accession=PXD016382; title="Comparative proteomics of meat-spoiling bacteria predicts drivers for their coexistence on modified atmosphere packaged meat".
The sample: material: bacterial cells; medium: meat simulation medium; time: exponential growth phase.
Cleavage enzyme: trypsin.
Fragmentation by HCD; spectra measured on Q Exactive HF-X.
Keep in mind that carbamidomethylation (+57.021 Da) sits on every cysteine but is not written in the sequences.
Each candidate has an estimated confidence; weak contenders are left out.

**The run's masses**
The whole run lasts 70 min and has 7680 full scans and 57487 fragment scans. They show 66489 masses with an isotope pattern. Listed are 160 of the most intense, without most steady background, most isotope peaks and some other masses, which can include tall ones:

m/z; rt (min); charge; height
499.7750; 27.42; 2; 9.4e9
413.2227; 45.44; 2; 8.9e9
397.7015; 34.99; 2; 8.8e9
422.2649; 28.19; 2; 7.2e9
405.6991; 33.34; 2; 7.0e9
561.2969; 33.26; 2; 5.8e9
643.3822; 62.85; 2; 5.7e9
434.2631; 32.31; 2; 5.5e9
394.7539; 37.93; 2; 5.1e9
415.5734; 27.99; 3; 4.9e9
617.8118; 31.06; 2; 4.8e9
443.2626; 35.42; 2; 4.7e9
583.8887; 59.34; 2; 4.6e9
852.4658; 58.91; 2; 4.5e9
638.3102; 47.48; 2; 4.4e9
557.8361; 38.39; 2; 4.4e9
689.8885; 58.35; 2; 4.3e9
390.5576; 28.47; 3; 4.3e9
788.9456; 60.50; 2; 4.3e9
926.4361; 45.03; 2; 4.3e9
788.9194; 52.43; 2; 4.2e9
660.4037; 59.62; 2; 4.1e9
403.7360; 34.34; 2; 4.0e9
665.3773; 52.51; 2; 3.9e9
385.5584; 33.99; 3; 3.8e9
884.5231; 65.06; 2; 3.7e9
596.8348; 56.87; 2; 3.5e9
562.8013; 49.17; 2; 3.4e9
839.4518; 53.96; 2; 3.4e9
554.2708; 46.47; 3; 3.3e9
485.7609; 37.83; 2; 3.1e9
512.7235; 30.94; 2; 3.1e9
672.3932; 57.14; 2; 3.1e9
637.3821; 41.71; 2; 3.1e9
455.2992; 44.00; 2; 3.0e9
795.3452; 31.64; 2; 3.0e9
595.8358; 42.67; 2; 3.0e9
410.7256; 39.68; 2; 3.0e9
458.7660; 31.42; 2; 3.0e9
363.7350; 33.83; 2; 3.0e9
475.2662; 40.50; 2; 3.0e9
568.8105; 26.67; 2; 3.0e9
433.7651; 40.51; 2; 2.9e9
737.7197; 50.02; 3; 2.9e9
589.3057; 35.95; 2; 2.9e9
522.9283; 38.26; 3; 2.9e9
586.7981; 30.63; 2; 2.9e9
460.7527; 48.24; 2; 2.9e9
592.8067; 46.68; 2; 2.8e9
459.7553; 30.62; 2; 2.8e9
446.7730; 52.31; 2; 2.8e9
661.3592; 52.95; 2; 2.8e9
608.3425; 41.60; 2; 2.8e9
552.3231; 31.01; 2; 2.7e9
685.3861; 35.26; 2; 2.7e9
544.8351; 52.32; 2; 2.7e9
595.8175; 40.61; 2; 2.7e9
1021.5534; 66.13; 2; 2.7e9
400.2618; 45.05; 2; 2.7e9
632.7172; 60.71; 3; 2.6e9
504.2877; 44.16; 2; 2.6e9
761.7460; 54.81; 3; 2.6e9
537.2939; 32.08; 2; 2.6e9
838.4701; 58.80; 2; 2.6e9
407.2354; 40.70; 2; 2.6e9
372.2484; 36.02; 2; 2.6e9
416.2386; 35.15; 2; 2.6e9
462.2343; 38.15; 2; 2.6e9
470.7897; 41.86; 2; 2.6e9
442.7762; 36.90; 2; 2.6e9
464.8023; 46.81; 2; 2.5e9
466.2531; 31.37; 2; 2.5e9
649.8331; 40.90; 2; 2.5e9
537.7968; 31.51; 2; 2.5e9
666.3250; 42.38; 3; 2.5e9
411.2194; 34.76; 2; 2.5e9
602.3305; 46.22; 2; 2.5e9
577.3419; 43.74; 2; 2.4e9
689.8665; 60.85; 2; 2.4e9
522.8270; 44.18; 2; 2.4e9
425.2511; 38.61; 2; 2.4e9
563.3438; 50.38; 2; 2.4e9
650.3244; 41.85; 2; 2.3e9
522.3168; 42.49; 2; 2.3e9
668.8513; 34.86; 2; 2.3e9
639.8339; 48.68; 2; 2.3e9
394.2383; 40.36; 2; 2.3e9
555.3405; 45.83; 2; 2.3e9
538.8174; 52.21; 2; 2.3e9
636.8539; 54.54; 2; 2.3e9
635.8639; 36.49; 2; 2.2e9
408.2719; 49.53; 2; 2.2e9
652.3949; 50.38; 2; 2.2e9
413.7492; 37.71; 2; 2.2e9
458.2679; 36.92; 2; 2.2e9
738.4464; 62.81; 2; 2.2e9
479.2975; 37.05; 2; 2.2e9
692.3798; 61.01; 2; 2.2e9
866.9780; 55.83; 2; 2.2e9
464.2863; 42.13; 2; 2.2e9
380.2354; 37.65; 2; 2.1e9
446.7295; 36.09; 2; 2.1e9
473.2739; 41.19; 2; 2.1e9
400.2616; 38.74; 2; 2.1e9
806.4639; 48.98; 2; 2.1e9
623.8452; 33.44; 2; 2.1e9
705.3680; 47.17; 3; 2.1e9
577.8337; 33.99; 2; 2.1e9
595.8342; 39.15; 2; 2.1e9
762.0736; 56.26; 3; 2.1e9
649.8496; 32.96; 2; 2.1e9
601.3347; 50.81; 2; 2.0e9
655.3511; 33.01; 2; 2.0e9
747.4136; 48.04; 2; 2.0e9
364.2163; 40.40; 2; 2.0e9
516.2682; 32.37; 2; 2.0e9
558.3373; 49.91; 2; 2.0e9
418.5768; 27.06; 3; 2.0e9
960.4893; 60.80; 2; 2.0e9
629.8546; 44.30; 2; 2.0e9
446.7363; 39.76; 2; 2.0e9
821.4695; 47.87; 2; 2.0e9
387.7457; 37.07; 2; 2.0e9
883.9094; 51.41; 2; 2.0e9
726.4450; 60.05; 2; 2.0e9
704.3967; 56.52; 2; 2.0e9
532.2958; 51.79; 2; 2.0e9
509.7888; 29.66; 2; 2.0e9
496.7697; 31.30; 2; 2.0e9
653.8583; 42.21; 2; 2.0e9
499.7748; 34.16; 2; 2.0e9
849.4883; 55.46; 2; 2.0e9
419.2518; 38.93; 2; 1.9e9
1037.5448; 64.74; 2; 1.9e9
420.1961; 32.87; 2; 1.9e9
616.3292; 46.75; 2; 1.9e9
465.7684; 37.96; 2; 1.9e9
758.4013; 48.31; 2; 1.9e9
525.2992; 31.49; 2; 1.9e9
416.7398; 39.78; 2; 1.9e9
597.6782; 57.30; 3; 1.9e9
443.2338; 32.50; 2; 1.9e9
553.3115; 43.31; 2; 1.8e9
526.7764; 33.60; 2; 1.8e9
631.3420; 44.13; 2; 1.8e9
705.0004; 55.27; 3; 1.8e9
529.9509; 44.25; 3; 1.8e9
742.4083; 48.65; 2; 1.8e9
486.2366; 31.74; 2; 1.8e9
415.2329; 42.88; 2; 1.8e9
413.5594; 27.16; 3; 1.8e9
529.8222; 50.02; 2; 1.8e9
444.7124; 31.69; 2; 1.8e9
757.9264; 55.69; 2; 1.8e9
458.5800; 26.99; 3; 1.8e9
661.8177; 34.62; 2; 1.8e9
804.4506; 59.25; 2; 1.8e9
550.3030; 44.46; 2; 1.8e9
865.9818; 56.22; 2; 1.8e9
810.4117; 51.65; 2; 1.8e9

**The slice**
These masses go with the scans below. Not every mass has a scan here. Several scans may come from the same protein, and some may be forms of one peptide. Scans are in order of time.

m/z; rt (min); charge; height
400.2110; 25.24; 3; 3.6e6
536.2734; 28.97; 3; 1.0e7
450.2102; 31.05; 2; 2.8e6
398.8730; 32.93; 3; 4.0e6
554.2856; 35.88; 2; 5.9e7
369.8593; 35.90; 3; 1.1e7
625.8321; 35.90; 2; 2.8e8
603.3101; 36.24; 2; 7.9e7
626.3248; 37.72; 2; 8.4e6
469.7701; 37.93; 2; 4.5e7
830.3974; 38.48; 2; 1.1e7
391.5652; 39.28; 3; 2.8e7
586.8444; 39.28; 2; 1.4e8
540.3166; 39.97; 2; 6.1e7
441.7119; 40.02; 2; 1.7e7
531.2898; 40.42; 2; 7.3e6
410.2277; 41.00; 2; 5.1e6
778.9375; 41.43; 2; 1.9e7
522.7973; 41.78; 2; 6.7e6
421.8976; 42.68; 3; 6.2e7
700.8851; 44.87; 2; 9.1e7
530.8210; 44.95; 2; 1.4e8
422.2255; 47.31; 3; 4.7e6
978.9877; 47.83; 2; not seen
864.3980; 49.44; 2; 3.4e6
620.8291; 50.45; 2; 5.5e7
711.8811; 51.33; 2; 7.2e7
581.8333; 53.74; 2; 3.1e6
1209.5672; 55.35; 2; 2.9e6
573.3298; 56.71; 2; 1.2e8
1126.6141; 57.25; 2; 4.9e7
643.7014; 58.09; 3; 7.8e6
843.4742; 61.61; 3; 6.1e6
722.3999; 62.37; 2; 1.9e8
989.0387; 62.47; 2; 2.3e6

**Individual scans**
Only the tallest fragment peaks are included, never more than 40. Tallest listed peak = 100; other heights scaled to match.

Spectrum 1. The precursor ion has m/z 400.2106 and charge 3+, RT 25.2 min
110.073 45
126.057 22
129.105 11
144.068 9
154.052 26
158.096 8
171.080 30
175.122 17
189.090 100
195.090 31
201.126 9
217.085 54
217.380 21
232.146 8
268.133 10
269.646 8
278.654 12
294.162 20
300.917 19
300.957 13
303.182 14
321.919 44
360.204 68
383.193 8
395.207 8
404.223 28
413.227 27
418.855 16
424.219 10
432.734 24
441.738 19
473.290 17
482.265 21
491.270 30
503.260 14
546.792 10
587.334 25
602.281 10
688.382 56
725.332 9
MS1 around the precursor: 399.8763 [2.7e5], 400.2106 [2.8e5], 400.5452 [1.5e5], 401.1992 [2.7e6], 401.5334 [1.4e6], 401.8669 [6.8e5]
Fragment assignments:
175.122  y1 +R
303.182  y2 +Q
688.382  y5 +QKE
413.227  y6++ +H
491.270  y7++ +R
217.085  b2 +DT
158.096  y1-NH3
404.223  y6-H2O++
482.265  y7-H2O++
503.260  b8-H2O++
189.090  a2
110.073  Imm-H
Candidate peptides:
1. DTRHQKEQR as its M+1 isotope | strong
From: Heme-degrading monooxygenase IsdG (BTBSAS_40094, A0A1D2LU95)

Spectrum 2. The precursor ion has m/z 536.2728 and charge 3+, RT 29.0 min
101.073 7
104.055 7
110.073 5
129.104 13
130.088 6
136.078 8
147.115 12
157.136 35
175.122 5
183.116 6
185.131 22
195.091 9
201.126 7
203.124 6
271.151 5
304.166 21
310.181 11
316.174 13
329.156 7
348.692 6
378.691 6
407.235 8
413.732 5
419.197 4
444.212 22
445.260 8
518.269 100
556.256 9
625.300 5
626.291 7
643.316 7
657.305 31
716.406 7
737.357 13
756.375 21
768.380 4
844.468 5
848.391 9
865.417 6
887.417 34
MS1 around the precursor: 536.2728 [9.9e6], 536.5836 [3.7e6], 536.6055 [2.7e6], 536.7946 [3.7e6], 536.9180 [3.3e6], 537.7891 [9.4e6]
Fragment assignments:
147.115  y1 +K
737.357  y6
865.417  y7 +Q
518.269  y9++ +AV
643.316  b6
129.104  y1-H2O
130.088  y1-NH3
848.391  y7-NH3
625.300  b6-H2O
626.291  b6-NH3
101.073  a1
444.212  internal EKDA
Candidate peptides:
1. QEKDAAVQGQEFEK | strong
From: ATP-dependent Clp protease ATP-binding subunit (CNY62_06330, A0A1D2KCM1)

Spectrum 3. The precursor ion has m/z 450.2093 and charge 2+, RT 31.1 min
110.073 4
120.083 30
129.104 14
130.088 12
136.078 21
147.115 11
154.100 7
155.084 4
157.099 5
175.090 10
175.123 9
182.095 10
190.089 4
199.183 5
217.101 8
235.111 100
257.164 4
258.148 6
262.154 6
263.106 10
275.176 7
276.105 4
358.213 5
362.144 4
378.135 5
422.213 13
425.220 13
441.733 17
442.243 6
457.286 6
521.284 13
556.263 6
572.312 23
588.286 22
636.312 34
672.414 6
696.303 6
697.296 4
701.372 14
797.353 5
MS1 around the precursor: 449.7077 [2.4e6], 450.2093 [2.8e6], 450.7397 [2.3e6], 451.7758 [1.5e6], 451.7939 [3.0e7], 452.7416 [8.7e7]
Fragment assignments:
147.115  y1 +K
275.176  y2 +Q
422.213  y3 +M(+15.99)
521.284  y4 +V
636.312  y5 +D
263.106  b2 +DF
378.135  b3 +D
129.104  y1-H2O
130.088  y1-NH3
257.164  y2-H2O
258.148  y2-NH3
358.213  y3-CH4SO
457.286  y4-CH4SO
572.312  y5-CH4SO
235.111  a2
276.105  internal M(+15.99)Q
362.144  internal DVM(+15.99)
120.083  Imm-F
Candidate peptides:
1. DFDVM(+15.99)QK as its M+1 isotope | very strong
From: ATP-dependent Clp protease ATP-binding subunit (CNY62_06330, A0A1D2KCM1)

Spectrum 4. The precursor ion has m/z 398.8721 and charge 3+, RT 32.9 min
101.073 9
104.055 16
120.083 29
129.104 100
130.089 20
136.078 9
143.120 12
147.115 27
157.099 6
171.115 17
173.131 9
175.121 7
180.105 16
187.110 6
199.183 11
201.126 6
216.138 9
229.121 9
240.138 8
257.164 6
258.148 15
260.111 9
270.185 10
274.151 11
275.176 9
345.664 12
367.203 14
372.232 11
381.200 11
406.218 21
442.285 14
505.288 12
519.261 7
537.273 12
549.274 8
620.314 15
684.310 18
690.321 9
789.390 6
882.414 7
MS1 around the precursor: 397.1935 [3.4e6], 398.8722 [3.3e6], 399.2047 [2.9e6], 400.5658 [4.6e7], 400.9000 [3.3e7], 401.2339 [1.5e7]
Fragment assignments:
147.115  y1 +K
275.176  y2 +Q
406.218  y3 +M
505.288  y4 +V
620.314  y5 +D
882.414  y7 +DF
549.274  y9++ +SK
157.099  b3++ +PSK
690.321  b6 +DFD
345.664  b6++
789.390  b7 +V
129.104  y1-H2O
130.089  y1-NH3
257.164  y2-H2O
258.148  y2-NH3
101.073  Imm-Q
104.055  Imm-M
120.083  Imm-F
Candidate peptides:
1. PSKDFDVMQK | very strong
From: ATP-dependent Clp protease ATP-binding subunit (CNY62_06330, A0A1D2KCM1)

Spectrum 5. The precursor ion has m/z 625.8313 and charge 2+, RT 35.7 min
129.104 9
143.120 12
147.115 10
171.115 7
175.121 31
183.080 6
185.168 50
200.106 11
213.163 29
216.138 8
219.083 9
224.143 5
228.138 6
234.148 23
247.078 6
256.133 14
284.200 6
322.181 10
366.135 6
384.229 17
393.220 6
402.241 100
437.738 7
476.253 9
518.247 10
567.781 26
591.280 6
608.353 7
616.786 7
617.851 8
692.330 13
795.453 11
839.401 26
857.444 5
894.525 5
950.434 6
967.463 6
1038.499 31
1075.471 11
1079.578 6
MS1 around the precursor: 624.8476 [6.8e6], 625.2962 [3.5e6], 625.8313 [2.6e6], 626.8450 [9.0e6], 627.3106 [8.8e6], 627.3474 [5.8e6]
Fragment assignments:
147.115  y1 +K
234.148  y2 +S
476.253  y5 +GNA
591.280  y6 +D
692.330  y7 +T
839.401  y8 +F
967.463  y9 +Q
1038.499  y10 +A
213.163  b2 +VI
284.200  b3 +A
129.104  y1-H2O
216.138  y2-H2O
950.434  y9-NH3
567.781  y11-NH3++
185.168  a2
200.106  internal AQ
Candidate peptides:
1. VIAQFTDGNASK | very strong
From: Heme-degrading monooxygenase IsdG (BTBSAS_40094, A0A1D2LU95)

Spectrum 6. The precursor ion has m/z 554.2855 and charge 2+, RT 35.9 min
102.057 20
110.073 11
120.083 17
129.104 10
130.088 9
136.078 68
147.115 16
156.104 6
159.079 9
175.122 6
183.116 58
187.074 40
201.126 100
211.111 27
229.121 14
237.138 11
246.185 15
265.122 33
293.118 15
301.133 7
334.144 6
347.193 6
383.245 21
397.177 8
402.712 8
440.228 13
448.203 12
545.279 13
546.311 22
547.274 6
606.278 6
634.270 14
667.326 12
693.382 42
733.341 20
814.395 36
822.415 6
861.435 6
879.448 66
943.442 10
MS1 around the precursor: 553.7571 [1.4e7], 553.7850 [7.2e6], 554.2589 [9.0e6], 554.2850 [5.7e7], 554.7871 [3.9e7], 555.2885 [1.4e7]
Fragment assignments:
147.115  y1 +K
246.185  y2 +V
383.245  y3 +H
546.311  y4 +Y
693.382  y5 +F
347.193  y5++
879.448  y7 +GE
440.228  y7++
229.121  b2 +EV
129.104  y1-H2O
130.088  y1-NH3
402.712  y6-H2O++
861.435  y7-H2O
211.111  b2-H2O
397.177  b4-H2O
943.442  b8-H2O
102.057  a1
201.126  a2
545.279  p-H2O++
159.079  internal GE-CO
187.074  internal GE
237.138  internal HV
301.133  internal YH
334.144  internal GEF
448.203  internal FYH
547.274  internal FYHV
110.073  Imm-H
120.083  Imm-F
136.078  Imm-Y
Candidate peptides:
1. EVGEFYHVK | very strong
From: Chromosomal replication initiator protein DnaA (dnaA, A0A1D2KLJ2)

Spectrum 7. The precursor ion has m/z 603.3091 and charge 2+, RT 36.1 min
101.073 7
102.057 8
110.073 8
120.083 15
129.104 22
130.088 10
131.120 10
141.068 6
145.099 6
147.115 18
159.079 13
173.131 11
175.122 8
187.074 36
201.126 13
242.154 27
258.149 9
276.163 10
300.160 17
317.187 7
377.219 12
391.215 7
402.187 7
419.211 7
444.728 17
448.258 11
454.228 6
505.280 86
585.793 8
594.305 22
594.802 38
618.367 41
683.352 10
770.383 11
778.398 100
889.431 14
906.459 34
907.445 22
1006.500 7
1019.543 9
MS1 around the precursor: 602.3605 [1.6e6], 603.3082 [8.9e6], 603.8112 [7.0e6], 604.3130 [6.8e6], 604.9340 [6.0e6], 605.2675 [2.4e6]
Fragment assignments:
175.122  y1 +R
377.219  y3 +TT
448.258  y4 +A
505.280  y5 +G
618.367  y6 +I
778.398  y7 +C
906.459  y8 +Q
1019.543  y9 +L
187.074  b2 +GE
300.160  b3 +L
889.431  y8-NH3
444.728  y8-H2O++
159.079  a2
594.305  p-H2O++
594.802  p-NH3++
242.154  internal LQ
402.187  internal LQC
101.073  Imm-Q
102.057  Imm-E
Candidate peptides:
1. GELQCIGATTR | very strong
From: ATP-dependent Clp protease ATP-binding subunit (CNY62_06330, A0A1D2KCM1)

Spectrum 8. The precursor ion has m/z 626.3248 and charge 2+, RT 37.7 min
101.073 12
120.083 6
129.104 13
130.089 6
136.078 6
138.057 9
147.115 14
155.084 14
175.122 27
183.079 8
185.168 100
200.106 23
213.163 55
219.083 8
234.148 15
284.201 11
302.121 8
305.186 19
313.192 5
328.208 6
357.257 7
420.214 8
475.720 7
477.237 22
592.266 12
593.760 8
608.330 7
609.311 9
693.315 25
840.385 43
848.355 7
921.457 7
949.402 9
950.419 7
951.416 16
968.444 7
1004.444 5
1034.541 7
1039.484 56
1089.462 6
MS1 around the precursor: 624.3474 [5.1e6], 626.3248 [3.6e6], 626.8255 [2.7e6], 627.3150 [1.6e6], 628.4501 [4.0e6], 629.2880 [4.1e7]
Against scan 5, the neutral mass is about 0.99 Da heavier. Recurring here: that scan's b2, b3, y1 and y2. Moved by the same mass: scan 5's y5 to 477.237, y6 to 592.266, y7 to 693.315, y8 to 840.385, y9 to 968.444.
Fragment assignments:
147.115  y1 +K
234.148  y2 +S
305.186  y3 +A
420.214  y4 +N(+0.98)
477.237  y5 +G
592.266  y6 +D
693.315  y7 +T
840.385  y8 +F
968.444  y9 +Q
1039.484  y10 +A
213.163  b2 +VI
284.201  b3 +A
129.104  y1-H2O
130.089  y1-NH3
951.416  y9-NH3
475.720  y9-H2O++
185.168  a2
200.106  internal AQ
313.192  internal IAQ
101.073  Imm-Q
120.083  Imm-F
Candidate peptides:
1. VIAQFTDGN(+0.98)ASK | very strong
From: Heme-degrading monooxygenase IsdG (BTBSAS_40094, A0A1D2LU95)

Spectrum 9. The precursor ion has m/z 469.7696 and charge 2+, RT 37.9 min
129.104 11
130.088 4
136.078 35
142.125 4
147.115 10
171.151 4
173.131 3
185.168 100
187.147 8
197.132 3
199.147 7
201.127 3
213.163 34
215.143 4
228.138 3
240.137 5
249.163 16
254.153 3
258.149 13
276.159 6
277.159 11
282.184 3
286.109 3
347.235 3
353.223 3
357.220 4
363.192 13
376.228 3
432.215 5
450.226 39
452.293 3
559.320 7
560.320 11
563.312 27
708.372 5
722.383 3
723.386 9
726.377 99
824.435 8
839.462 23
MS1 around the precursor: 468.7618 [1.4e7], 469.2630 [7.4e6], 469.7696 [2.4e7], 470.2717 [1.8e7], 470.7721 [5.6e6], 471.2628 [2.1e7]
Fragment assignments:
147.115  y1 +K
276.159  y2 +E
363.192  y3 +S
450.226  y4 +S
563.312  y5 +L
726.377  y6 +Y
839.462  y7 +L
213.163  b2 +VL
376.228  b3 +Y
129.104  y1-H2O
130.088  y1-NH3
258.149  y2-H2O
432.215  y4-H2O
708.372  y6-H2O
185.168  a2
173.131  internal LS-CO
201.127  internal LS
249.163  internal LY-CO
277.159  internal LY
136.078  Imm-Y
Candidate peptides:
1. VLYLSSEK | very strong
From: Chromosomal replication initiator protein DnaA (dnaA, A0A1D2KLJ2)

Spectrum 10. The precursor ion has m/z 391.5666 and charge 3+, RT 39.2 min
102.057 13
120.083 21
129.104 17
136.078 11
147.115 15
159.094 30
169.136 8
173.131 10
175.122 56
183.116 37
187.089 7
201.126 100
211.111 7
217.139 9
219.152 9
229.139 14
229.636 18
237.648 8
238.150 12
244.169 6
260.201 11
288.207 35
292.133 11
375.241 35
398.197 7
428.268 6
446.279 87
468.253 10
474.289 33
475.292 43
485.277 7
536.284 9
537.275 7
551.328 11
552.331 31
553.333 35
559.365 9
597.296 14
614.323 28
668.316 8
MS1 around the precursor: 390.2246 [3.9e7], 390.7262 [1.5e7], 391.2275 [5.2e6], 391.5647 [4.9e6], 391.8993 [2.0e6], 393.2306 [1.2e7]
Fragment assignments:
175.122  y1 +R
288.207  y2 +I
375.241  y3 +S
446.279  y4 +A
559.365  y5 +L
485.277  b4
614.323  b5 +E
428.268  y4-H2O
468.253  b4-NH3
597.296  b5-NH3
102.057  Imm-E
Candidate peptides:
1. KLENELASIR | very strong
From: ATP-dependent Clp protease ATP-binding subunit (CNY62_06330, A0A1D2KCM1)

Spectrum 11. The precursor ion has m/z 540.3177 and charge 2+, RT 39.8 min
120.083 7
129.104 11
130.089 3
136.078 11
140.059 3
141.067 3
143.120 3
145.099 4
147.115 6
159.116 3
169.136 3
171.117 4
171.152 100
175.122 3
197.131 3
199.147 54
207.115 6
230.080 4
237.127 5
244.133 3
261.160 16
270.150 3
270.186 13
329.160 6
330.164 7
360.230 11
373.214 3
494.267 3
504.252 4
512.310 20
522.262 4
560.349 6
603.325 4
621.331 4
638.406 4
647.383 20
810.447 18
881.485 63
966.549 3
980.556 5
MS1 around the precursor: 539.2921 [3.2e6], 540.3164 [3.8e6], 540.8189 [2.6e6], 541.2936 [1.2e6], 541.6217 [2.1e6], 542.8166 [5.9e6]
Fragment assignments:
147.115  y1 +K
261.160  y2 +N
360.230  y3 +V
560.349  y5 +SL
647.383  y6 +S
810.447  y7 +Y
881.485  y8 +A
980.556  y9 +V
199.147  b2 +VV
270.186  b3 +A
129.104  y1-H2O
130.089  y1-NH3
244.133  y2-NH3
171.152  a2
136.078  Imm-Y
Candidate peptides:
1. VVAYSSLVNK | very strong
From: Chromosomal replication initiator protein DnaA (dnaA, A0A1D2KLJ2)

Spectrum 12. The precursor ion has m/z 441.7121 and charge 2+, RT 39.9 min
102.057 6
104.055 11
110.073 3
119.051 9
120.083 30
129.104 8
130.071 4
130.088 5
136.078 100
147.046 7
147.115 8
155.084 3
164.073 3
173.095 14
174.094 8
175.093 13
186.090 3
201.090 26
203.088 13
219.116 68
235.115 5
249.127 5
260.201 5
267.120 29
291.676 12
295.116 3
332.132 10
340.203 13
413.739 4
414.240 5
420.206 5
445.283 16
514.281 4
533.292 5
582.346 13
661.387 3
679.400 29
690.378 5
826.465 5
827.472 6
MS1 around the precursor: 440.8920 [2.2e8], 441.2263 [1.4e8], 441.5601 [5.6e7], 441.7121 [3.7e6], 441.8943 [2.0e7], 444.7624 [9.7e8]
Fragment assignments:
147.115  y1 +K
130.088  y1-NH3
104.055  Imm-M
120.083  Imm-F
Candidate peptides:
1. DFDVMQK | weak
From: ATP-dependent Clp protease ATP-binding subunit (CNY62_06330, A0A1D2KCM1), if the peptide is right

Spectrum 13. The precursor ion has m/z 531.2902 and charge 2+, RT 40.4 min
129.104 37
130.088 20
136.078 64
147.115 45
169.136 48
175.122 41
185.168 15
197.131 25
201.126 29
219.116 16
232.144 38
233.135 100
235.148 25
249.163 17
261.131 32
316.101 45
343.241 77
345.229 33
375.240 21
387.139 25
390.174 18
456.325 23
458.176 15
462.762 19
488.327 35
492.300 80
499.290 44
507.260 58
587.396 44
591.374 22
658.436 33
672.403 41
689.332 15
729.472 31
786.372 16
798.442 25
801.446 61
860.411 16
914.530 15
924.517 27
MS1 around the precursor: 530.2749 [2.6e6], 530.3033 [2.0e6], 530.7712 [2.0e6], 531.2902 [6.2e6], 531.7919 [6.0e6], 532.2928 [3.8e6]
Fragment assignments:
147.115  y1 +K
343.241  y3 +PV
456.325  y4 +L
672.403  y6 +SE
801.446  y7 +E
914.530  y8 +L
261.131  b2 +M(+15.99)L
390.174  b3 +E
129.104  y1-H2O
130.088  y1-NH3
197.131  b2-CH4SO
233.135  a2
499.290  p-CH4SO++
Candidate peptides:
1. M(+15.99)LESELPVK | very strong
From: Knr4/Smi1-like domain-containing protein (BTBSAS_20218, A0A1D2L6H6)

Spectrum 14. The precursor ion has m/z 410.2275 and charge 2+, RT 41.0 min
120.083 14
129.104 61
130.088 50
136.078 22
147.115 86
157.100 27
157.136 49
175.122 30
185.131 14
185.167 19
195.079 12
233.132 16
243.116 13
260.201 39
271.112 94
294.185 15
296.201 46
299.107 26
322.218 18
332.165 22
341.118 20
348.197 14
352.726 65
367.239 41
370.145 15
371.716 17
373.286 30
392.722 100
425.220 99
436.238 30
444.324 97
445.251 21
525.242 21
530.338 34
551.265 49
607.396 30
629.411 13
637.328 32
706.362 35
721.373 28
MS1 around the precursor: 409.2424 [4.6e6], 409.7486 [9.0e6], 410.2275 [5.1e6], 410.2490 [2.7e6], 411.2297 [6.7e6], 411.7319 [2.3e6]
Fragment assignments:
147.115  y1 +K
260.201  y2 +L
706.362  y6
332.165  b3 +ISM
130.088  y1-NH3
Candidate peptides:
1. ISMNNLK | strong
From: Bacterial Ig-like domain-containing protein (RAK27_14560, A0AAW9K281, Carnobacterium maltaromaticum)

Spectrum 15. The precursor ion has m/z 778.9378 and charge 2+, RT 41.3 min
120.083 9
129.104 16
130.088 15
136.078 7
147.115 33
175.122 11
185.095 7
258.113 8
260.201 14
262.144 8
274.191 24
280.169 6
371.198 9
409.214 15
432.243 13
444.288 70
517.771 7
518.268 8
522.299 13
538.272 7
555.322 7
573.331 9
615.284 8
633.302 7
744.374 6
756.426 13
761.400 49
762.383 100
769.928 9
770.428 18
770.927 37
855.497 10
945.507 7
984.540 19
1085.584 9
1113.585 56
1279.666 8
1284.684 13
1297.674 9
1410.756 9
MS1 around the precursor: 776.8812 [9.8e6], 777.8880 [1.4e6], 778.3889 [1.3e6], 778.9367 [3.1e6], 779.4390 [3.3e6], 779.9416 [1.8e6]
Fragment assignments:
147.115  y1 +K
260.201  y2 +I
444.288  y4 +PS
573.331  y5 +E
432.243  b3 +RFQ
756.426  b6 +PVQ
855.497  b7 +V
984.540  b8 +E
1113.585  b9 +E
1297.674  b11 +PS
1410.756  b12 +I
129.104  y1-H2O
130.088  y1-NH3
555.322  y5-H2O
1279.666  b11-H2O
1085.584  a9
769.928  p-H2O++
770.428  p-NH3++
185.095  internal PS
120.083  Imm-F
Candidate peptides:
1. RFQPVQVEEPSIK | very strong
From: ATP-dependent Clp protease ATP-binding subunit (CNY62_06330, A0A1D2KCM1)

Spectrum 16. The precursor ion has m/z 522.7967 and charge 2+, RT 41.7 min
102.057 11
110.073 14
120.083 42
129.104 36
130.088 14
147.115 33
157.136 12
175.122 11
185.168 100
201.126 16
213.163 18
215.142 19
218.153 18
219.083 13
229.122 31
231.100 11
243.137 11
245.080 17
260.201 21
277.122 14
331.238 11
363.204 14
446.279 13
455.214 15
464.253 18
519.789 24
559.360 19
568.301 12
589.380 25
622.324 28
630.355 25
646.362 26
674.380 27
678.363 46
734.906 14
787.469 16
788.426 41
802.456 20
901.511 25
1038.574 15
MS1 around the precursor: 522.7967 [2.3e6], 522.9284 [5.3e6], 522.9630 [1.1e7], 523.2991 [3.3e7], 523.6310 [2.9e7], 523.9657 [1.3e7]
Relative to scan 10, the neutral mass is about 128.10 Da lighter. Recurring here: that scan's y1, y4 and y5.
Fragment assignments:
175.122  y1 +R
446.279  y4 +ASI
559.360  y5 +L
802.456  y7 +NE
243.137  b2 +LE
215.142  a2
102.057  Imm-E
Candidate peptides:
1. LENELASIR | strong
From: ATP-dependent Clp protease ATP-binding subunit (CNY62_06330, A0A1D2KCM1)
Apparently also in the isolation window: VIAM(+15.99)VHLGTPSGEIK, 3+, precursor 523.30. Ions: y1 147.115, b2 213.163, y2 260.201, y6 630.355, y8 788.426, y9 901.511, y10 1038.574

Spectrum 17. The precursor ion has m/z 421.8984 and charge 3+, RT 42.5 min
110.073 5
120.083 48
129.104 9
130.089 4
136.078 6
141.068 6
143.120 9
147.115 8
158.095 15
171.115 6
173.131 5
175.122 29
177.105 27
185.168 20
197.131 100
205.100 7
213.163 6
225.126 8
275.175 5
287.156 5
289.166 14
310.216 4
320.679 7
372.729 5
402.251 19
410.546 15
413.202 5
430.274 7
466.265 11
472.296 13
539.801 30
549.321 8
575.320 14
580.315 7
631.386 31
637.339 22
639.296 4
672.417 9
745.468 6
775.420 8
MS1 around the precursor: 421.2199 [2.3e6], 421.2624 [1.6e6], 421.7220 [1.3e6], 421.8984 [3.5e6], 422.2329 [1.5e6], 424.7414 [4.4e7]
Fragment assignments:
175.122  y1 +R
289.166  y2 +N
402.251  y3 +L
549.321  y4 +F
775.420  y6 +PE
466.265  y7++ +R
539.801  y8++ +F
575.320  y9++ +A
158.095  a2
120.083  Imm-F
Candidate peptides:
1. NAFRPEFLNR | very strong
From: ATP-dependent Clp protease ATP-binding subunit (CNY62_06330, A0A1D2KCM1)

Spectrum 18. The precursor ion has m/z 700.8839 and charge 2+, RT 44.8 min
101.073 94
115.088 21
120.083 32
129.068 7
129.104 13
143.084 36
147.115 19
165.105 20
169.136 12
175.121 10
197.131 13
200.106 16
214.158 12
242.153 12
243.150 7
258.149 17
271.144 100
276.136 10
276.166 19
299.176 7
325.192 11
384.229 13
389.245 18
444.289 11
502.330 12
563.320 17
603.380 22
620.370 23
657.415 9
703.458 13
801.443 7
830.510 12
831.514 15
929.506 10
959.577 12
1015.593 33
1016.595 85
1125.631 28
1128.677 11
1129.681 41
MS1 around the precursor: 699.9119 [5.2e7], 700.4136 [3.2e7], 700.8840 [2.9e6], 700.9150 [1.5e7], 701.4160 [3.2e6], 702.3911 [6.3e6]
Relative to scan 15, this peptide measures about 156.11 Da lighter. The peaks in common include that scan's y1 and y4. Shifted by that mass: that scan's b3 to 276.136 (b2 here).
Fragment assignments:
147.115  y1 +K
444.289  y4 +PSI
801.443  y7 +VEE
929.506  y8 +Q
1125.631  y10 +PV
563.320  y10++
276.136  b2 +FQ
129.104  y1-H2O
101.073  Imm-Q
120.083  Imm-F
Candidate peptides:
1. FQPVQVEEPSIK | strong
From: ATP-dependent Clp protease ATP-binding subunit (CNY62_06330, A0A1D2KCM1)
Apparently also in the isolation window: AAQLGQQVTLIEK, 2+, precursor 699.91. Ions: b2 143.084, b3 271.144, b4 384.229, y3 389.245, y4 502.330, y5 603.380, y7 830.510, y9 1015.593, y10 1128.677

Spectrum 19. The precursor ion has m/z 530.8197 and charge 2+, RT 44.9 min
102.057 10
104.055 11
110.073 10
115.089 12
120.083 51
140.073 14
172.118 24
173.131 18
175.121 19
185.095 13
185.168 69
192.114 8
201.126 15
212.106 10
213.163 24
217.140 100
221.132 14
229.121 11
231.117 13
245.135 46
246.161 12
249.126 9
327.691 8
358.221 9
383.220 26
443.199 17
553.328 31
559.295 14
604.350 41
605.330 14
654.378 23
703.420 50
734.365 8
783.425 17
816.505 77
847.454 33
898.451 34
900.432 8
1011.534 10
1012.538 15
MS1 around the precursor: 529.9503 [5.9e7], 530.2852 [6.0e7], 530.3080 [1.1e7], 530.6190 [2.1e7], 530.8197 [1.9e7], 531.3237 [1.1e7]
Fragment assignments:
175.121  y1 +R
604.350  y5
703.420  y6 +V
816.505  y7 +I
245.135  b2 +MI
358.221  b3 +I
654.378  b6-H2O
217.140  a2
104.055  Imm-M
Candidate peptides:
1. MIIVTNTIR | very strong
From: Heme-degrading monooxygenase IsdG (BTBSAS_40094, A0A1D2LU95)

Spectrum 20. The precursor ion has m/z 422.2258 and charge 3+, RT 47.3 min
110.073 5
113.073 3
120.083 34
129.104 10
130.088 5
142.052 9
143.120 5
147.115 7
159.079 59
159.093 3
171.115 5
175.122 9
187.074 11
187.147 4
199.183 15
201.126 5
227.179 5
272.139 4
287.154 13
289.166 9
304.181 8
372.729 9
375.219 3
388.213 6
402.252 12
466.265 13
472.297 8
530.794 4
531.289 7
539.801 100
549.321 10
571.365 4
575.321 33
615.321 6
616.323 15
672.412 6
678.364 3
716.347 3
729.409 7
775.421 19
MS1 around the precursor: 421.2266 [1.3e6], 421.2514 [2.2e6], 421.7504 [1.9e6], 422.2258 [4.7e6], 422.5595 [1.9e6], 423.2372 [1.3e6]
Relative to scan 17, this peptide measures about 0.98 Da heavier. Recurring here: scan 17's y1, y2, y3, y4, y6, y7++, y8++ and y9++.
Fragment assignments:
175.122  y1 +R
289.166  y2 +N
402.252  y3 +L
549.321  y4 +F
678.364  y5 +E
775.421  y6 +P
388.213  y6++
466.265  y7++ +R
539.801  y8++ +F
575.321  y9++ +A
187.074  b2 +N(+0.98)A
716.347  b6
272.139  y2-NH3
530.794  y8-H2O++
531.289  y8-NH3++
159.079  a2
304.181  internal FR
375.219  internal AFR
120.083  Imm-F
Candidate peptides:
1. N(+0.98)AFRPEFLNR | very strong
From: ATP-dependent Clp protease ATP-binding subunit (CNY62_06330, A0A1D2KCM1)

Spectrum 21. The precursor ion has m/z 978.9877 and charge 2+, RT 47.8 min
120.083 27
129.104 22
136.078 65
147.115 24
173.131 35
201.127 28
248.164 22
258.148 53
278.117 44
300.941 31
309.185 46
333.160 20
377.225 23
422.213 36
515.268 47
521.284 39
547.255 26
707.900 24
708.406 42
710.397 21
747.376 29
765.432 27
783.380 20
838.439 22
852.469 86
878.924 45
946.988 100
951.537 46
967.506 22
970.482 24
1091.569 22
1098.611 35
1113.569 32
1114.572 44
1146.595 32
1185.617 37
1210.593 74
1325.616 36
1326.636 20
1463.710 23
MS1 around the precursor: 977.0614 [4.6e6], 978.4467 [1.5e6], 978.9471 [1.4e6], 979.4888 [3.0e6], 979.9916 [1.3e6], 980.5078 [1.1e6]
Fragment assignments:
147.115  y1 +K
422.213  y3 +M(+15.99)Q
521.284  y4 +V
783.380  y6 +FD
1210.593  y10
1325.616  y11 +D
878.924  y16++
201.127  b2 +TV
258.148  b3 +G
747.376  b8
129.104  y1-H2O
1146.595  y10-CH4SO
515.268  b6-H2O
173.131  a2
946.988  p-CH4SO++
970.482  p-NH3++
333.160  internal GFGA
120.083  Imm-F
Candidate peptides:
1. TVGFGAVDPSKDFDVM(+15.99)QK | strong
From: ATP-dependent Clp protease ATP-binding subunit (CNY62_06330, A0A1D2KCM1)

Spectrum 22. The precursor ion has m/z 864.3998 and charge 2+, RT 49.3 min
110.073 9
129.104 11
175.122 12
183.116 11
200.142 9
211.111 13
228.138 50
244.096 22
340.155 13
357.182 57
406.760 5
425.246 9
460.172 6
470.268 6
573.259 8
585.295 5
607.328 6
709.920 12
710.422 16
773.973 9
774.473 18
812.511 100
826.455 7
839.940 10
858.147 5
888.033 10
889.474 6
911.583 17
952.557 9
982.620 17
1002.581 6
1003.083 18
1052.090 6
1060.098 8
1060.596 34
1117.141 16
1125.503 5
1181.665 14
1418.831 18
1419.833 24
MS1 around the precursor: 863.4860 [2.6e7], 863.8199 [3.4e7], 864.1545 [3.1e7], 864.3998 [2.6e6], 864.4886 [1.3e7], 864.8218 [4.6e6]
Fragment assignments:
175.122  y1 +R
1125.503  y9
Candidate peptides:
1. ALAEAM(+15.99)FEDEDAMIR | weak
From: ATP-dependent Clp protease ATP-binding subunit (CNY62_06330, A0A1D2KCM1), if the peptide is right

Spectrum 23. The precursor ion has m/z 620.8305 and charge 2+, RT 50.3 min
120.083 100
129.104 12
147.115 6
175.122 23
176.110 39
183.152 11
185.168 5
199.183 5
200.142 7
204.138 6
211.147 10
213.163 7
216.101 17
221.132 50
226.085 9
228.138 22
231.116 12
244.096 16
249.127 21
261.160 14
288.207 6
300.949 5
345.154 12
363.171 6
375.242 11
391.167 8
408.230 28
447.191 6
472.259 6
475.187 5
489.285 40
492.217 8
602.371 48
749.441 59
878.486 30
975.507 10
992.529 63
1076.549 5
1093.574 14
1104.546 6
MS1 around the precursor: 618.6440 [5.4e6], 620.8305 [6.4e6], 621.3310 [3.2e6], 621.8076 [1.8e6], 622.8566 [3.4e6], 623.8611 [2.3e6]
Fragment assignments:
175.122  y1 +R
288.207  y2 +I
375.242  y3 +S
489.285  y4 +N
602.371  y5 +I
749.441  y6 +F
878.486  y7 +E
992.529  y8 +N
1093.574  y9 +T
249.127  b2 +FT
363.171  b3 +N
492.217  b4 +E
472.259  y4-NH3
975.507  y8-NH3
1076.549  y9-NH3
231.116  b2-H2O
475.187  b4-NH3
221.132  a2
200.142  internal IN-CO
216.101  internal TN
226.085  internal NE-H2O
228.138  internal IN
244.096  internal NE
391.167  internal NEF
120.083  Imm-F
Candidate peptides:
1. FTNEFINSIR | very strong
From: Chromosomal replication initiator protein DnaA (dnaA, A0A1D2KLJ2)

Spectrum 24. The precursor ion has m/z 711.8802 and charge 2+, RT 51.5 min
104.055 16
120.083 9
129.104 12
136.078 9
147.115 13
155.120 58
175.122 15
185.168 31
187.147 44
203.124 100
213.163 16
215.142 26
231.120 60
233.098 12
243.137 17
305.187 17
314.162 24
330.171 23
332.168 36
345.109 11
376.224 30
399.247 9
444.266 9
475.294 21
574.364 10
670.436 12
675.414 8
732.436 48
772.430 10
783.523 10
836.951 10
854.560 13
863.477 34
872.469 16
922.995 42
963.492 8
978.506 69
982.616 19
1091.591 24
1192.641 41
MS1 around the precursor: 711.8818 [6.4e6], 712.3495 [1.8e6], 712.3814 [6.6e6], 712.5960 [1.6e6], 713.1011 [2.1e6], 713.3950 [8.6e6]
Fragment assignments:
147.115  y1 +K
305.187  y3 +GT
376.224  y4 +A
475.294  y5 +V
574.364  y6 +V
675.414  y7 +T
732.436  y8 +G
863.477  y9 +M
978.506  y10 +D
1091.591  y11 +L
1192.641  y12 +T
231.120  b2 +VM
332.168  b3 +T
129.104  y1-H2O
203.124  a2
187.147  internal TL-CO
215.142  internal TL
233.098  internal MT
330.171  internal TLD
104.055  Imm-M
Candidate peptides:
1. VMTLDMGTVVAGTK | very strong
From: ATP-dependent Clp protease ATP-binding subunit (CNY62_06330, A0A1D2KCM1)

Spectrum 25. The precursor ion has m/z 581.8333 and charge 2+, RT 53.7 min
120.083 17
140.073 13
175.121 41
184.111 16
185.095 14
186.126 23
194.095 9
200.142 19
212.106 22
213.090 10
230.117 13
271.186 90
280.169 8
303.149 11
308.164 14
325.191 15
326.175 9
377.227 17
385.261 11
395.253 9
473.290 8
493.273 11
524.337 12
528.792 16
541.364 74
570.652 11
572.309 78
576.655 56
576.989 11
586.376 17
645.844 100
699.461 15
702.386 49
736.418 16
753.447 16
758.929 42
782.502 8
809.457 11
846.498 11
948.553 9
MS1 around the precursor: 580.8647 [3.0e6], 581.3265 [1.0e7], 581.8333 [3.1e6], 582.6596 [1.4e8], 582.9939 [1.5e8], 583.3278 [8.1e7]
Fragment assignments:
175.121  y1 +R
473.290  y4 +QGL
586.376  y5 +L
699.461  y6 +I
846.498  y7 +M(+15.99)
782.502  y7-CH4SO
Candidate peptides:
1. DSIM(+15.99)ILQGLR as its M+1 isotope | moderate
From: ATP-dependent Clp protease ATP-binding subunit (CNY62_06330, A0A1D2KCM1), if the peptide is right

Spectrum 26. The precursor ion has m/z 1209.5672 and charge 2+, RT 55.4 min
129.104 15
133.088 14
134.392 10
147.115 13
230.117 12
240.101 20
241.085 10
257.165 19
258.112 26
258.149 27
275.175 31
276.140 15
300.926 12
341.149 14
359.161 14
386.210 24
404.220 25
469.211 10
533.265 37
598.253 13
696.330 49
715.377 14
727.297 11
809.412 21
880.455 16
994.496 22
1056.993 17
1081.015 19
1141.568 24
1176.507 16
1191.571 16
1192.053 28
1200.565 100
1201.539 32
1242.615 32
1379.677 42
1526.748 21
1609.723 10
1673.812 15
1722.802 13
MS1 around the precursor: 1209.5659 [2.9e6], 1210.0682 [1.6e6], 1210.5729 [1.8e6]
Fragment assignments:
147.115  y1 +K
275.175  y2 +Q
404.220  y3 +E
533.265  y4 +E
696.330  y5 +Y
809.412  y6 +L
880.455  y7 +A
994.496  y8 +N
1141.568  y9 +F
1242.615  y10 +T
1379.677  y11 +H
1526.748  y12 +F
1673.812  y13 +F
1081.015  y17++
258.112  b2 +EQ
359.161  b3 +T
1176.507  b9
1609.723  b13
1722.802  b14 +L
129.104  y1-H2O
257.165  y2-H2O
258.149  y2-NH3
386.210  y3-H2O
240.101  b2-H2O
241.085  b2-NH3
341.149  b3-H2O
469.211  b4-H2O
598.253  b5-H2O
727.297  b6-H2O
230.117  a2
1200.565  p-H2O++
Candidate peptides:
1. EQTQEEFFHTFNALYEEQK | very strong
From: Chromosomal replication initiator protein DnaA (dnaA, A0A1D2KLJ2)

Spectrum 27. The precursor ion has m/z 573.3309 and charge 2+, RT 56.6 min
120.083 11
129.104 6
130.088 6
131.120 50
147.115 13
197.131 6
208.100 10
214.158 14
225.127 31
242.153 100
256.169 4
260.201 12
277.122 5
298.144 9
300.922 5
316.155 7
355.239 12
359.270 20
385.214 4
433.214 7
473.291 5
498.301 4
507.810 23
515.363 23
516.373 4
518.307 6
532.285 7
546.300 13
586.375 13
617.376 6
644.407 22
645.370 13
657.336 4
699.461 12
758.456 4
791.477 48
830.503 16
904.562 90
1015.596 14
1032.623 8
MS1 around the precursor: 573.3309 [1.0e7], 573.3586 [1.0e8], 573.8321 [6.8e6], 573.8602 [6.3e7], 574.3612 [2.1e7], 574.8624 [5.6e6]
Fragment assignments:
473.291  y4
586.375  y5 +L
699.461  y6 +I
830.503  y7 +M
316.155  b3 +DSI
298.144  b3-H2O
Candidate peptides:
1. DSIMILQGLR | strong
From: ATP-dependent Clp protease ATP-binding subunit (CNY62_06330, A0A1D2KCM1)

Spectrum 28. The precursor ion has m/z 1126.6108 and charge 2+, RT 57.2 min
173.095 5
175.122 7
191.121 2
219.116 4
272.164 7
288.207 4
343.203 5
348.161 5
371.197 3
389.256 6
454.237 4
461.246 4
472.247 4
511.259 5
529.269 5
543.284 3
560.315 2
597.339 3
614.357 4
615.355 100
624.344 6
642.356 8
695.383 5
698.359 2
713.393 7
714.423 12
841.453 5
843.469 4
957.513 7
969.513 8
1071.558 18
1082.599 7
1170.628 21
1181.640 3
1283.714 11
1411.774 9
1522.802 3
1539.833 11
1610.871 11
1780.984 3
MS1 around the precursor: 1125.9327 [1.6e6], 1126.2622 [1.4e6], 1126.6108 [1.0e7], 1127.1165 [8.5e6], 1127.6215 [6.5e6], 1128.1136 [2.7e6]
Fragment assignments:
175.122  y1 +R
288.207  y2 +L
389.256  y3 +T
615.355  y5 +PE
714.423  y6 +V
843.469  y7 +E
957.513  y8 +N
1071.558  y9 +N
1170.628  y10 +V
1283.714  y11 +I
1411.774  y12 +Q
1539.833  y13 +Q
1610.871  y14 +A
1780.984  y16 +GL
173.095  b2 +TA
272.164  b3 +V
343.203  b4 +A
472.247  b5 +E
529.269  b6 +G
642.356  b7 +L
713.393  b8 +A
841.453  b9 +Q
969.513  b10 +Q
1082.599  b11 +I
597.339  y5-H2O
1522.802  y13-NH3
454.237  b5-H2O
511.259  b6-H2O
624.344  b7-H2O
695.383  b8-H2O
614.357  a7
371.197  internal AVAE
Candidate peptides:
1. TAVAEGLAQQIVNNEVPETLR | very strong
From: ATP-dependent Clp protease ATP-binding subunit (CNY62_06330, A0A1D2KCM1)

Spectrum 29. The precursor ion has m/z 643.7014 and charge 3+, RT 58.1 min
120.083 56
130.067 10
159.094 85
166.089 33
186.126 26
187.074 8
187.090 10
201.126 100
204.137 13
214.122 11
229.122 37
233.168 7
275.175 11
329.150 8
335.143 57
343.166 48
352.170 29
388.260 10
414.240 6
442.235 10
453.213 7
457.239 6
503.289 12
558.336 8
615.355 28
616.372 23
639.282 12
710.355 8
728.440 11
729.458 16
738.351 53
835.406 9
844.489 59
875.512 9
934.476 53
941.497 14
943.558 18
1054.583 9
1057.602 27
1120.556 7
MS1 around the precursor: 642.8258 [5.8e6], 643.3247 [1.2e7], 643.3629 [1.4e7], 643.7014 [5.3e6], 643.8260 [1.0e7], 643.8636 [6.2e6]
Fragment assignments:
204.137  y2 +GK
558.336  y6
615.355  y7 +G
728.440  y8 +L
875.512  y9 +F
941.497  b9
1054.583  b10 +I
186.126  y2-H2O
120.083  Imm-F
Candidate peptides:
1. DPARPIGSFIFLGPTGVGK | strong
From: ATP-dependent Clp protease ATP-binding subunit (CNY62_06330, A0A1D2KCM1)
Apparently also in the isolation window: DINVDIIDLAGK, 2+, precursor 643.36. Ions: b2 229.122, y3 275.175, b3 343.166, y4 388.260, b4 442.235, y5 503.289, y6 616.372, y7 729.458, y8 844.489, y9 943.558, y10 1057.602

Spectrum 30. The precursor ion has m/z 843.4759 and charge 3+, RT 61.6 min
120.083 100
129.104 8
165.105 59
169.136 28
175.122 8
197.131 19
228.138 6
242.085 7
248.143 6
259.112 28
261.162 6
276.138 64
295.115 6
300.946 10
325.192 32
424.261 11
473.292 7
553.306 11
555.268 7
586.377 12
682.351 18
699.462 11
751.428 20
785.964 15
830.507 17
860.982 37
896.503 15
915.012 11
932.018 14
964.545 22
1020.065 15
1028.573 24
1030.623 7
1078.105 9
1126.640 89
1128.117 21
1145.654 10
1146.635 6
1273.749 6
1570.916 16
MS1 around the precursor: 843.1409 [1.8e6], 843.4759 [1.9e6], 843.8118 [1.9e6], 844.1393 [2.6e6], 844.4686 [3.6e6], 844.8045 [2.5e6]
Fragment assignments:
175.122  y1 +R
473.292  y4 +QGL
586.377  y5 +L
699.462  y6 +I
830.507  y7 +M
1030.623  y9 +SI
1145.654  y10 +D
1273.749  y11 +K
1570.916  y14 +PSI
785.964  y14++
915.012  y16++ +EE
964.545  y17++ +V
1028.573  y18++ +Q
1078.105  y19++ +V
1126.640  y20++ +P
751.428  y20+++
276.138  b2 +FQ
1020.065  y18-NH3++
259.112  b2-NH3
248.143  a2
169.136  internal PV-CO
197.131  internal PV
228.138  internal VQ
325.192  internal QPV
424.261  internal PVQV
553.306  internal PVQVE
682.351  internal PVQVEE
120.083  Imm-F
Candidate peptides:
1. FQPVQVEEPSIKDSIMILQGLR as its M+1 isotope | very strong
From: ATP-dependent Clp protease ATP-binding subunit (CNY62_06330, A0A1D2KCM1)

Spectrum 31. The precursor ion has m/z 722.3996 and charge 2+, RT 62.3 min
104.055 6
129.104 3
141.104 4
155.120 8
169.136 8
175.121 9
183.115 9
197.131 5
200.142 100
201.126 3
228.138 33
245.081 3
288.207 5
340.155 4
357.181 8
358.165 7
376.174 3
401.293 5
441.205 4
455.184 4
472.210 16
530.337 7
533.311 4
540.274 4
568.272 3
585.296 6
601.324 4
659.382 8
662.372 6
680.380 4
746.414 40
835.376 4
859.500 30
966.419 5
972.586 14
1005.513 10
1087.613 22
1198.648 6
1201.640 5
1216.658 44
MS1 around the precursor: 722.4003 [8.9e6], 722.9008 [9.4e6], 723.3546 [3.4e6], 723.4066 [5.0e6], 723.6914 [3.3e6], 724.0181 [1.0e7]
Fragment assignments:
175.121  y1 +R
288.207  y2 +L
401.293  y3 +I
530.337  y4 +E
659.382  y5 +E
746.414  y6 +S
859.500  y7 +L
972.586  y8 +L
1087.613  y9 +D
1216.658  y10 +E
228.138  b2 +NI
357.181  b3 +E
472.210  b4 +D
585.296  b5 +L
1198.648  y10-H2O
340.155  b3-NH3
455.184  b4-NH3
568.272  b5-NH3
200.142  a2
183.115  internal LS-H2O
201.126  internal LS
245.081  internal ED
358.165  internal IED
Candidate peptides:
1. NIEDLLSEEILR | very strong
From: ATP-dependent Clp protease ATP-binding subunit (CNY62_06330, A0A1D2KCM1)

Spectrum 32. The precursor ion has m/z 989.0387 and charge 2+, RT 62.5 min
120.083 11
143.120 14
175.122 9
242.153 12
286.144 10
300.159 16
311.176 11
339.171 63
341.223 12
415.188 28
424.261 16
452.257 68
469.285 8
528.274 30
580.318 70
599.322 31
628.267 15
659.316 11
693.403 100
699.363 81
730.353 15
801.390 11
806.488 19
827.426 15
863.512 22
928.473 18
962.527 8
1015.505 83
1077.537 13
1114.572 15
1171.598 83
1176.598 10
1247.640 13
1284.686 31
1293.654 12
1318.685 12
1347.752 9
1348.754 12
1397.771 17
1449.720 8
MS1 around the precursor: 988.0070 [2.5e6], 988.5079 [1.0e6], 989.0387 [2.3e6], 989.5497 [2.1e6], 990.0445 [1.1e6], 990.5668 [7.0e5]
Fragment assignments:
175.122  y1 +R
699.363  y6
827.426  y7 +Q
928.473  y8 +T
1015.505  y9 +S
1114.572  y10 +V
1171.598  y11 +G
1284.686  y12 +L
1397.771  y13 +L
339.171  b3 +(-17.03)-QQV
452.257  b4 +L
580.318  b5 +Q
693.403  b6 +L
806.488  b7 +L
863.512  b8 +G
311.176  a3
424.261  a4
242.153  internal LQ
341.223  internal QVL
469.285  internal QVLQ
Candidate peptides:
1. (-17.03)-QQVLQLLGVSTQPNQANR | strong
From: ATP-dependent Clp protease ATP-binding subunit (CNY62_06330, A0A1D2KCM1)

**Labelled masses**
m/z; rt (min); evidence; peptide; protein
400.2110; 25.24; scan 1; DTRHQKEQR as its M+1 isotope; Heme-degrading monooxygenase IsdG (A0A1D2LU95)
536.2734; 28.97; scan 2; QEKDAAVQGQEFEK; ATP-dependent Clp protease ATP-binding subunit (A0A1D2KCM1)
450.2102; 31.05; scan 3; DFDVM(+15.99)QK as its M+1 isotope; ATP-dependent Clp protease ATP-binding subunit (A0A1D2KCM1)
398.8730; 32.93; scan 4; PSKDFDVMQK; ATP-dependent Clp protease ATP-binding subunit (A0A1D2KCM1)
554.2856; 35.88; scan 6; EVGEFYHVK; dnaA
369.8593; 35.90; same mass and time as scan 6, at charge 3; EVGEFYHVK; dnaA
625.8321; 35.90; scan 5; VIAQFTDGNASK; Heme-degrading monooxygenase IsdG (A0A1D2LU95)
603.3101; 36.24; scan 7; GELQCIGATTR; ATP-dependent Clp protease ATP-binding subunit (A0A1D2KCM1)
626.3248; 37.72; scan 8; VIAQFTDGN(+0.98)ASK; Heme-degrading monooxygenase IsdG (A0A1D2LU95)
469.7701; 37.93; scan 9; VLYLSSEK; dnaA
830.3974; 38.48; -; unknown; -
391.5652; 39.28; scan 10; KLENELASIR; ATP-dependent Clp protease ATP-binding subunit (A0A1D2KCM1)
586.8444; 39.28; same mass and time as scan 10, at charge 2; KLENELASIR; ATP-dependent Clp protease ATP-binding subunit (A0A1D2KCM1)
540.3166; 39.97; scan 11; VVAYSSLVNK; dnaA
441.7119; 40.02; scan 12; DFDVMQK (uncertain); ATP-dependent Clp protease ATP-binding subunit (A0A1D2KCM1), if the peptide is right
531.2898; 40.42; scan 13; M(+15.99)LESELPVK; Knr4/Smi1-like domain-containing protein (A0A1D2L6H6)
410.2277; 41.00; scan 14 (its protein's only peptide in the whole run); ISMNNLK; Bacterial Ig-like domain-containing protein (A0AAW9K281) (rests on one peptide)
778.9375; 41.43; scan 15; RFQPVQVEEPSIK; ATP-dependent Clp protease ATP-binding subunit (A0A1D2KCM1)
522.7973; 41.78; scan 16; LENELASIR; ATP-dependent Clp protease ATP-binding subunit (A0A1D2KCM1)
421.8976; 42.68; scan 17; NAFRPEFLNR; ATP-dependent Clp protease ATP-binding subunit (A0A1D2KCM1)
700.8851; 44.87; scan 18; FQPVQVEEPSIK; ATP-dependent Clp protease ATP-binding subunit (A0A1D2KCM1)
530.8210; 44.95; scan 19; MIIVTNTIR; Heme-degrading monooxygenase IsdG (A0A1D2LU95)
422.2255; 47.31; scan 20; N(+0.98)AFRPEFLNR; ATP-dependent Clp protease ATP-binding subunit (A0A1D2KCM1)
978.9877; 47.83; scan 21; TVGFGAVDPSKDFDVM(+15.99)QK; ATP-dependent Clp protease ATP-binding subunit (A0A1D2KCM1)
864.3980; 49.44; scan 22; ALAEAM(+15.99)FEDEDAMIR (uncertain); ATP-dependent Clp protease ATP-binding subunit (A0A1D2KCM1), if the peptide is right
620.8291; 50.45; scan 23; FTNEFINSIR; dnaA
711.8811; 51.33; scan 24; VMTLDMGTVVAGTK; ATP-dependent Clp protease ATP-binding subunit (A0A1D2KCM1)
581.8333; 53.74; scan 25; DSIM(+15.99)ILQGLR as its M+1 isotope (uncertain); ATP-dependent Clp protease ATP-binding subunit (A0A1D2KCM1), if the peptide is right
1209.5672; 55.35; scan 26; EQTQEEFFHTFNALYEEQK; dnaA
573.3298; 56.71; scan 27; DSIMILQGLR; ATP-dependent Clp protease ATP-binding subunit (A0A1D2KCM1)
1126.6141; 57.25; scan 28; TAVAEGLAQQIVNNEVPETLR; ATP-dependent Clp protease ATP-binding subunit (A0A1D2KCM1)
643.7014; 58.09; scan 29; DPARPIGSFIFLGPTGVGK; ATP-dependent Clp protease ATP-binding subunit (A0A1D2KCM1)
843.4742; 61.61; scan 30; FQPVQVEEPSIKDSIMILQGLR as its M+1 isotope; ATP-dependent Clp protease ATP-binding subunit (A0A1D2KCM1)
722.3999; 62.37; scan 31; NIEDLLSEEILR; ATP-dependent Clp protease ATP-binding subunit (A0A1D2KCM1)
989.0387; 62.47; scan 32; (-17.03)-QQVLQLLGVSTQPNQANR; ATP-dependent Clp protease ATP-binding subunit (A0A1D2KCM1)

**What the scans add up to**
- Scans 1, 5, 8 and 19: 3 peptides of Heme-degrading monooxygenase IsdG (BTBSAS_40094, A0A1D2LU95). These scans cover residues 1-9, 18-29 and 84-92 of its 112 residues.
- Scans 2, 3, 4, 7, 10, 15, 16, 17, 18, 20, 21, 24, 27, 28, 29, 30, 31 and 32: 17 peptides of ATP-dependent Clp protease ATP-binding subunit (CNY62_06330, A0A1D2KCM1). These scans cover residues 136-153, 214-234, 238-251, 306-316, 332-354, 414-437, 532-550, 669-686, 694-703 and 771-782 of its 833 residues. Scans 12, 22 and 25 may belong here too.
- Scans 6, 9, 11, 23 and 26: 5 peptides of Chromosomal replication initiator protein DnaA (dnaA, A0A1D2KLJ2). These scans cover residues 177-194, 223-241, 322-331 and 362-370 of its 447 residues.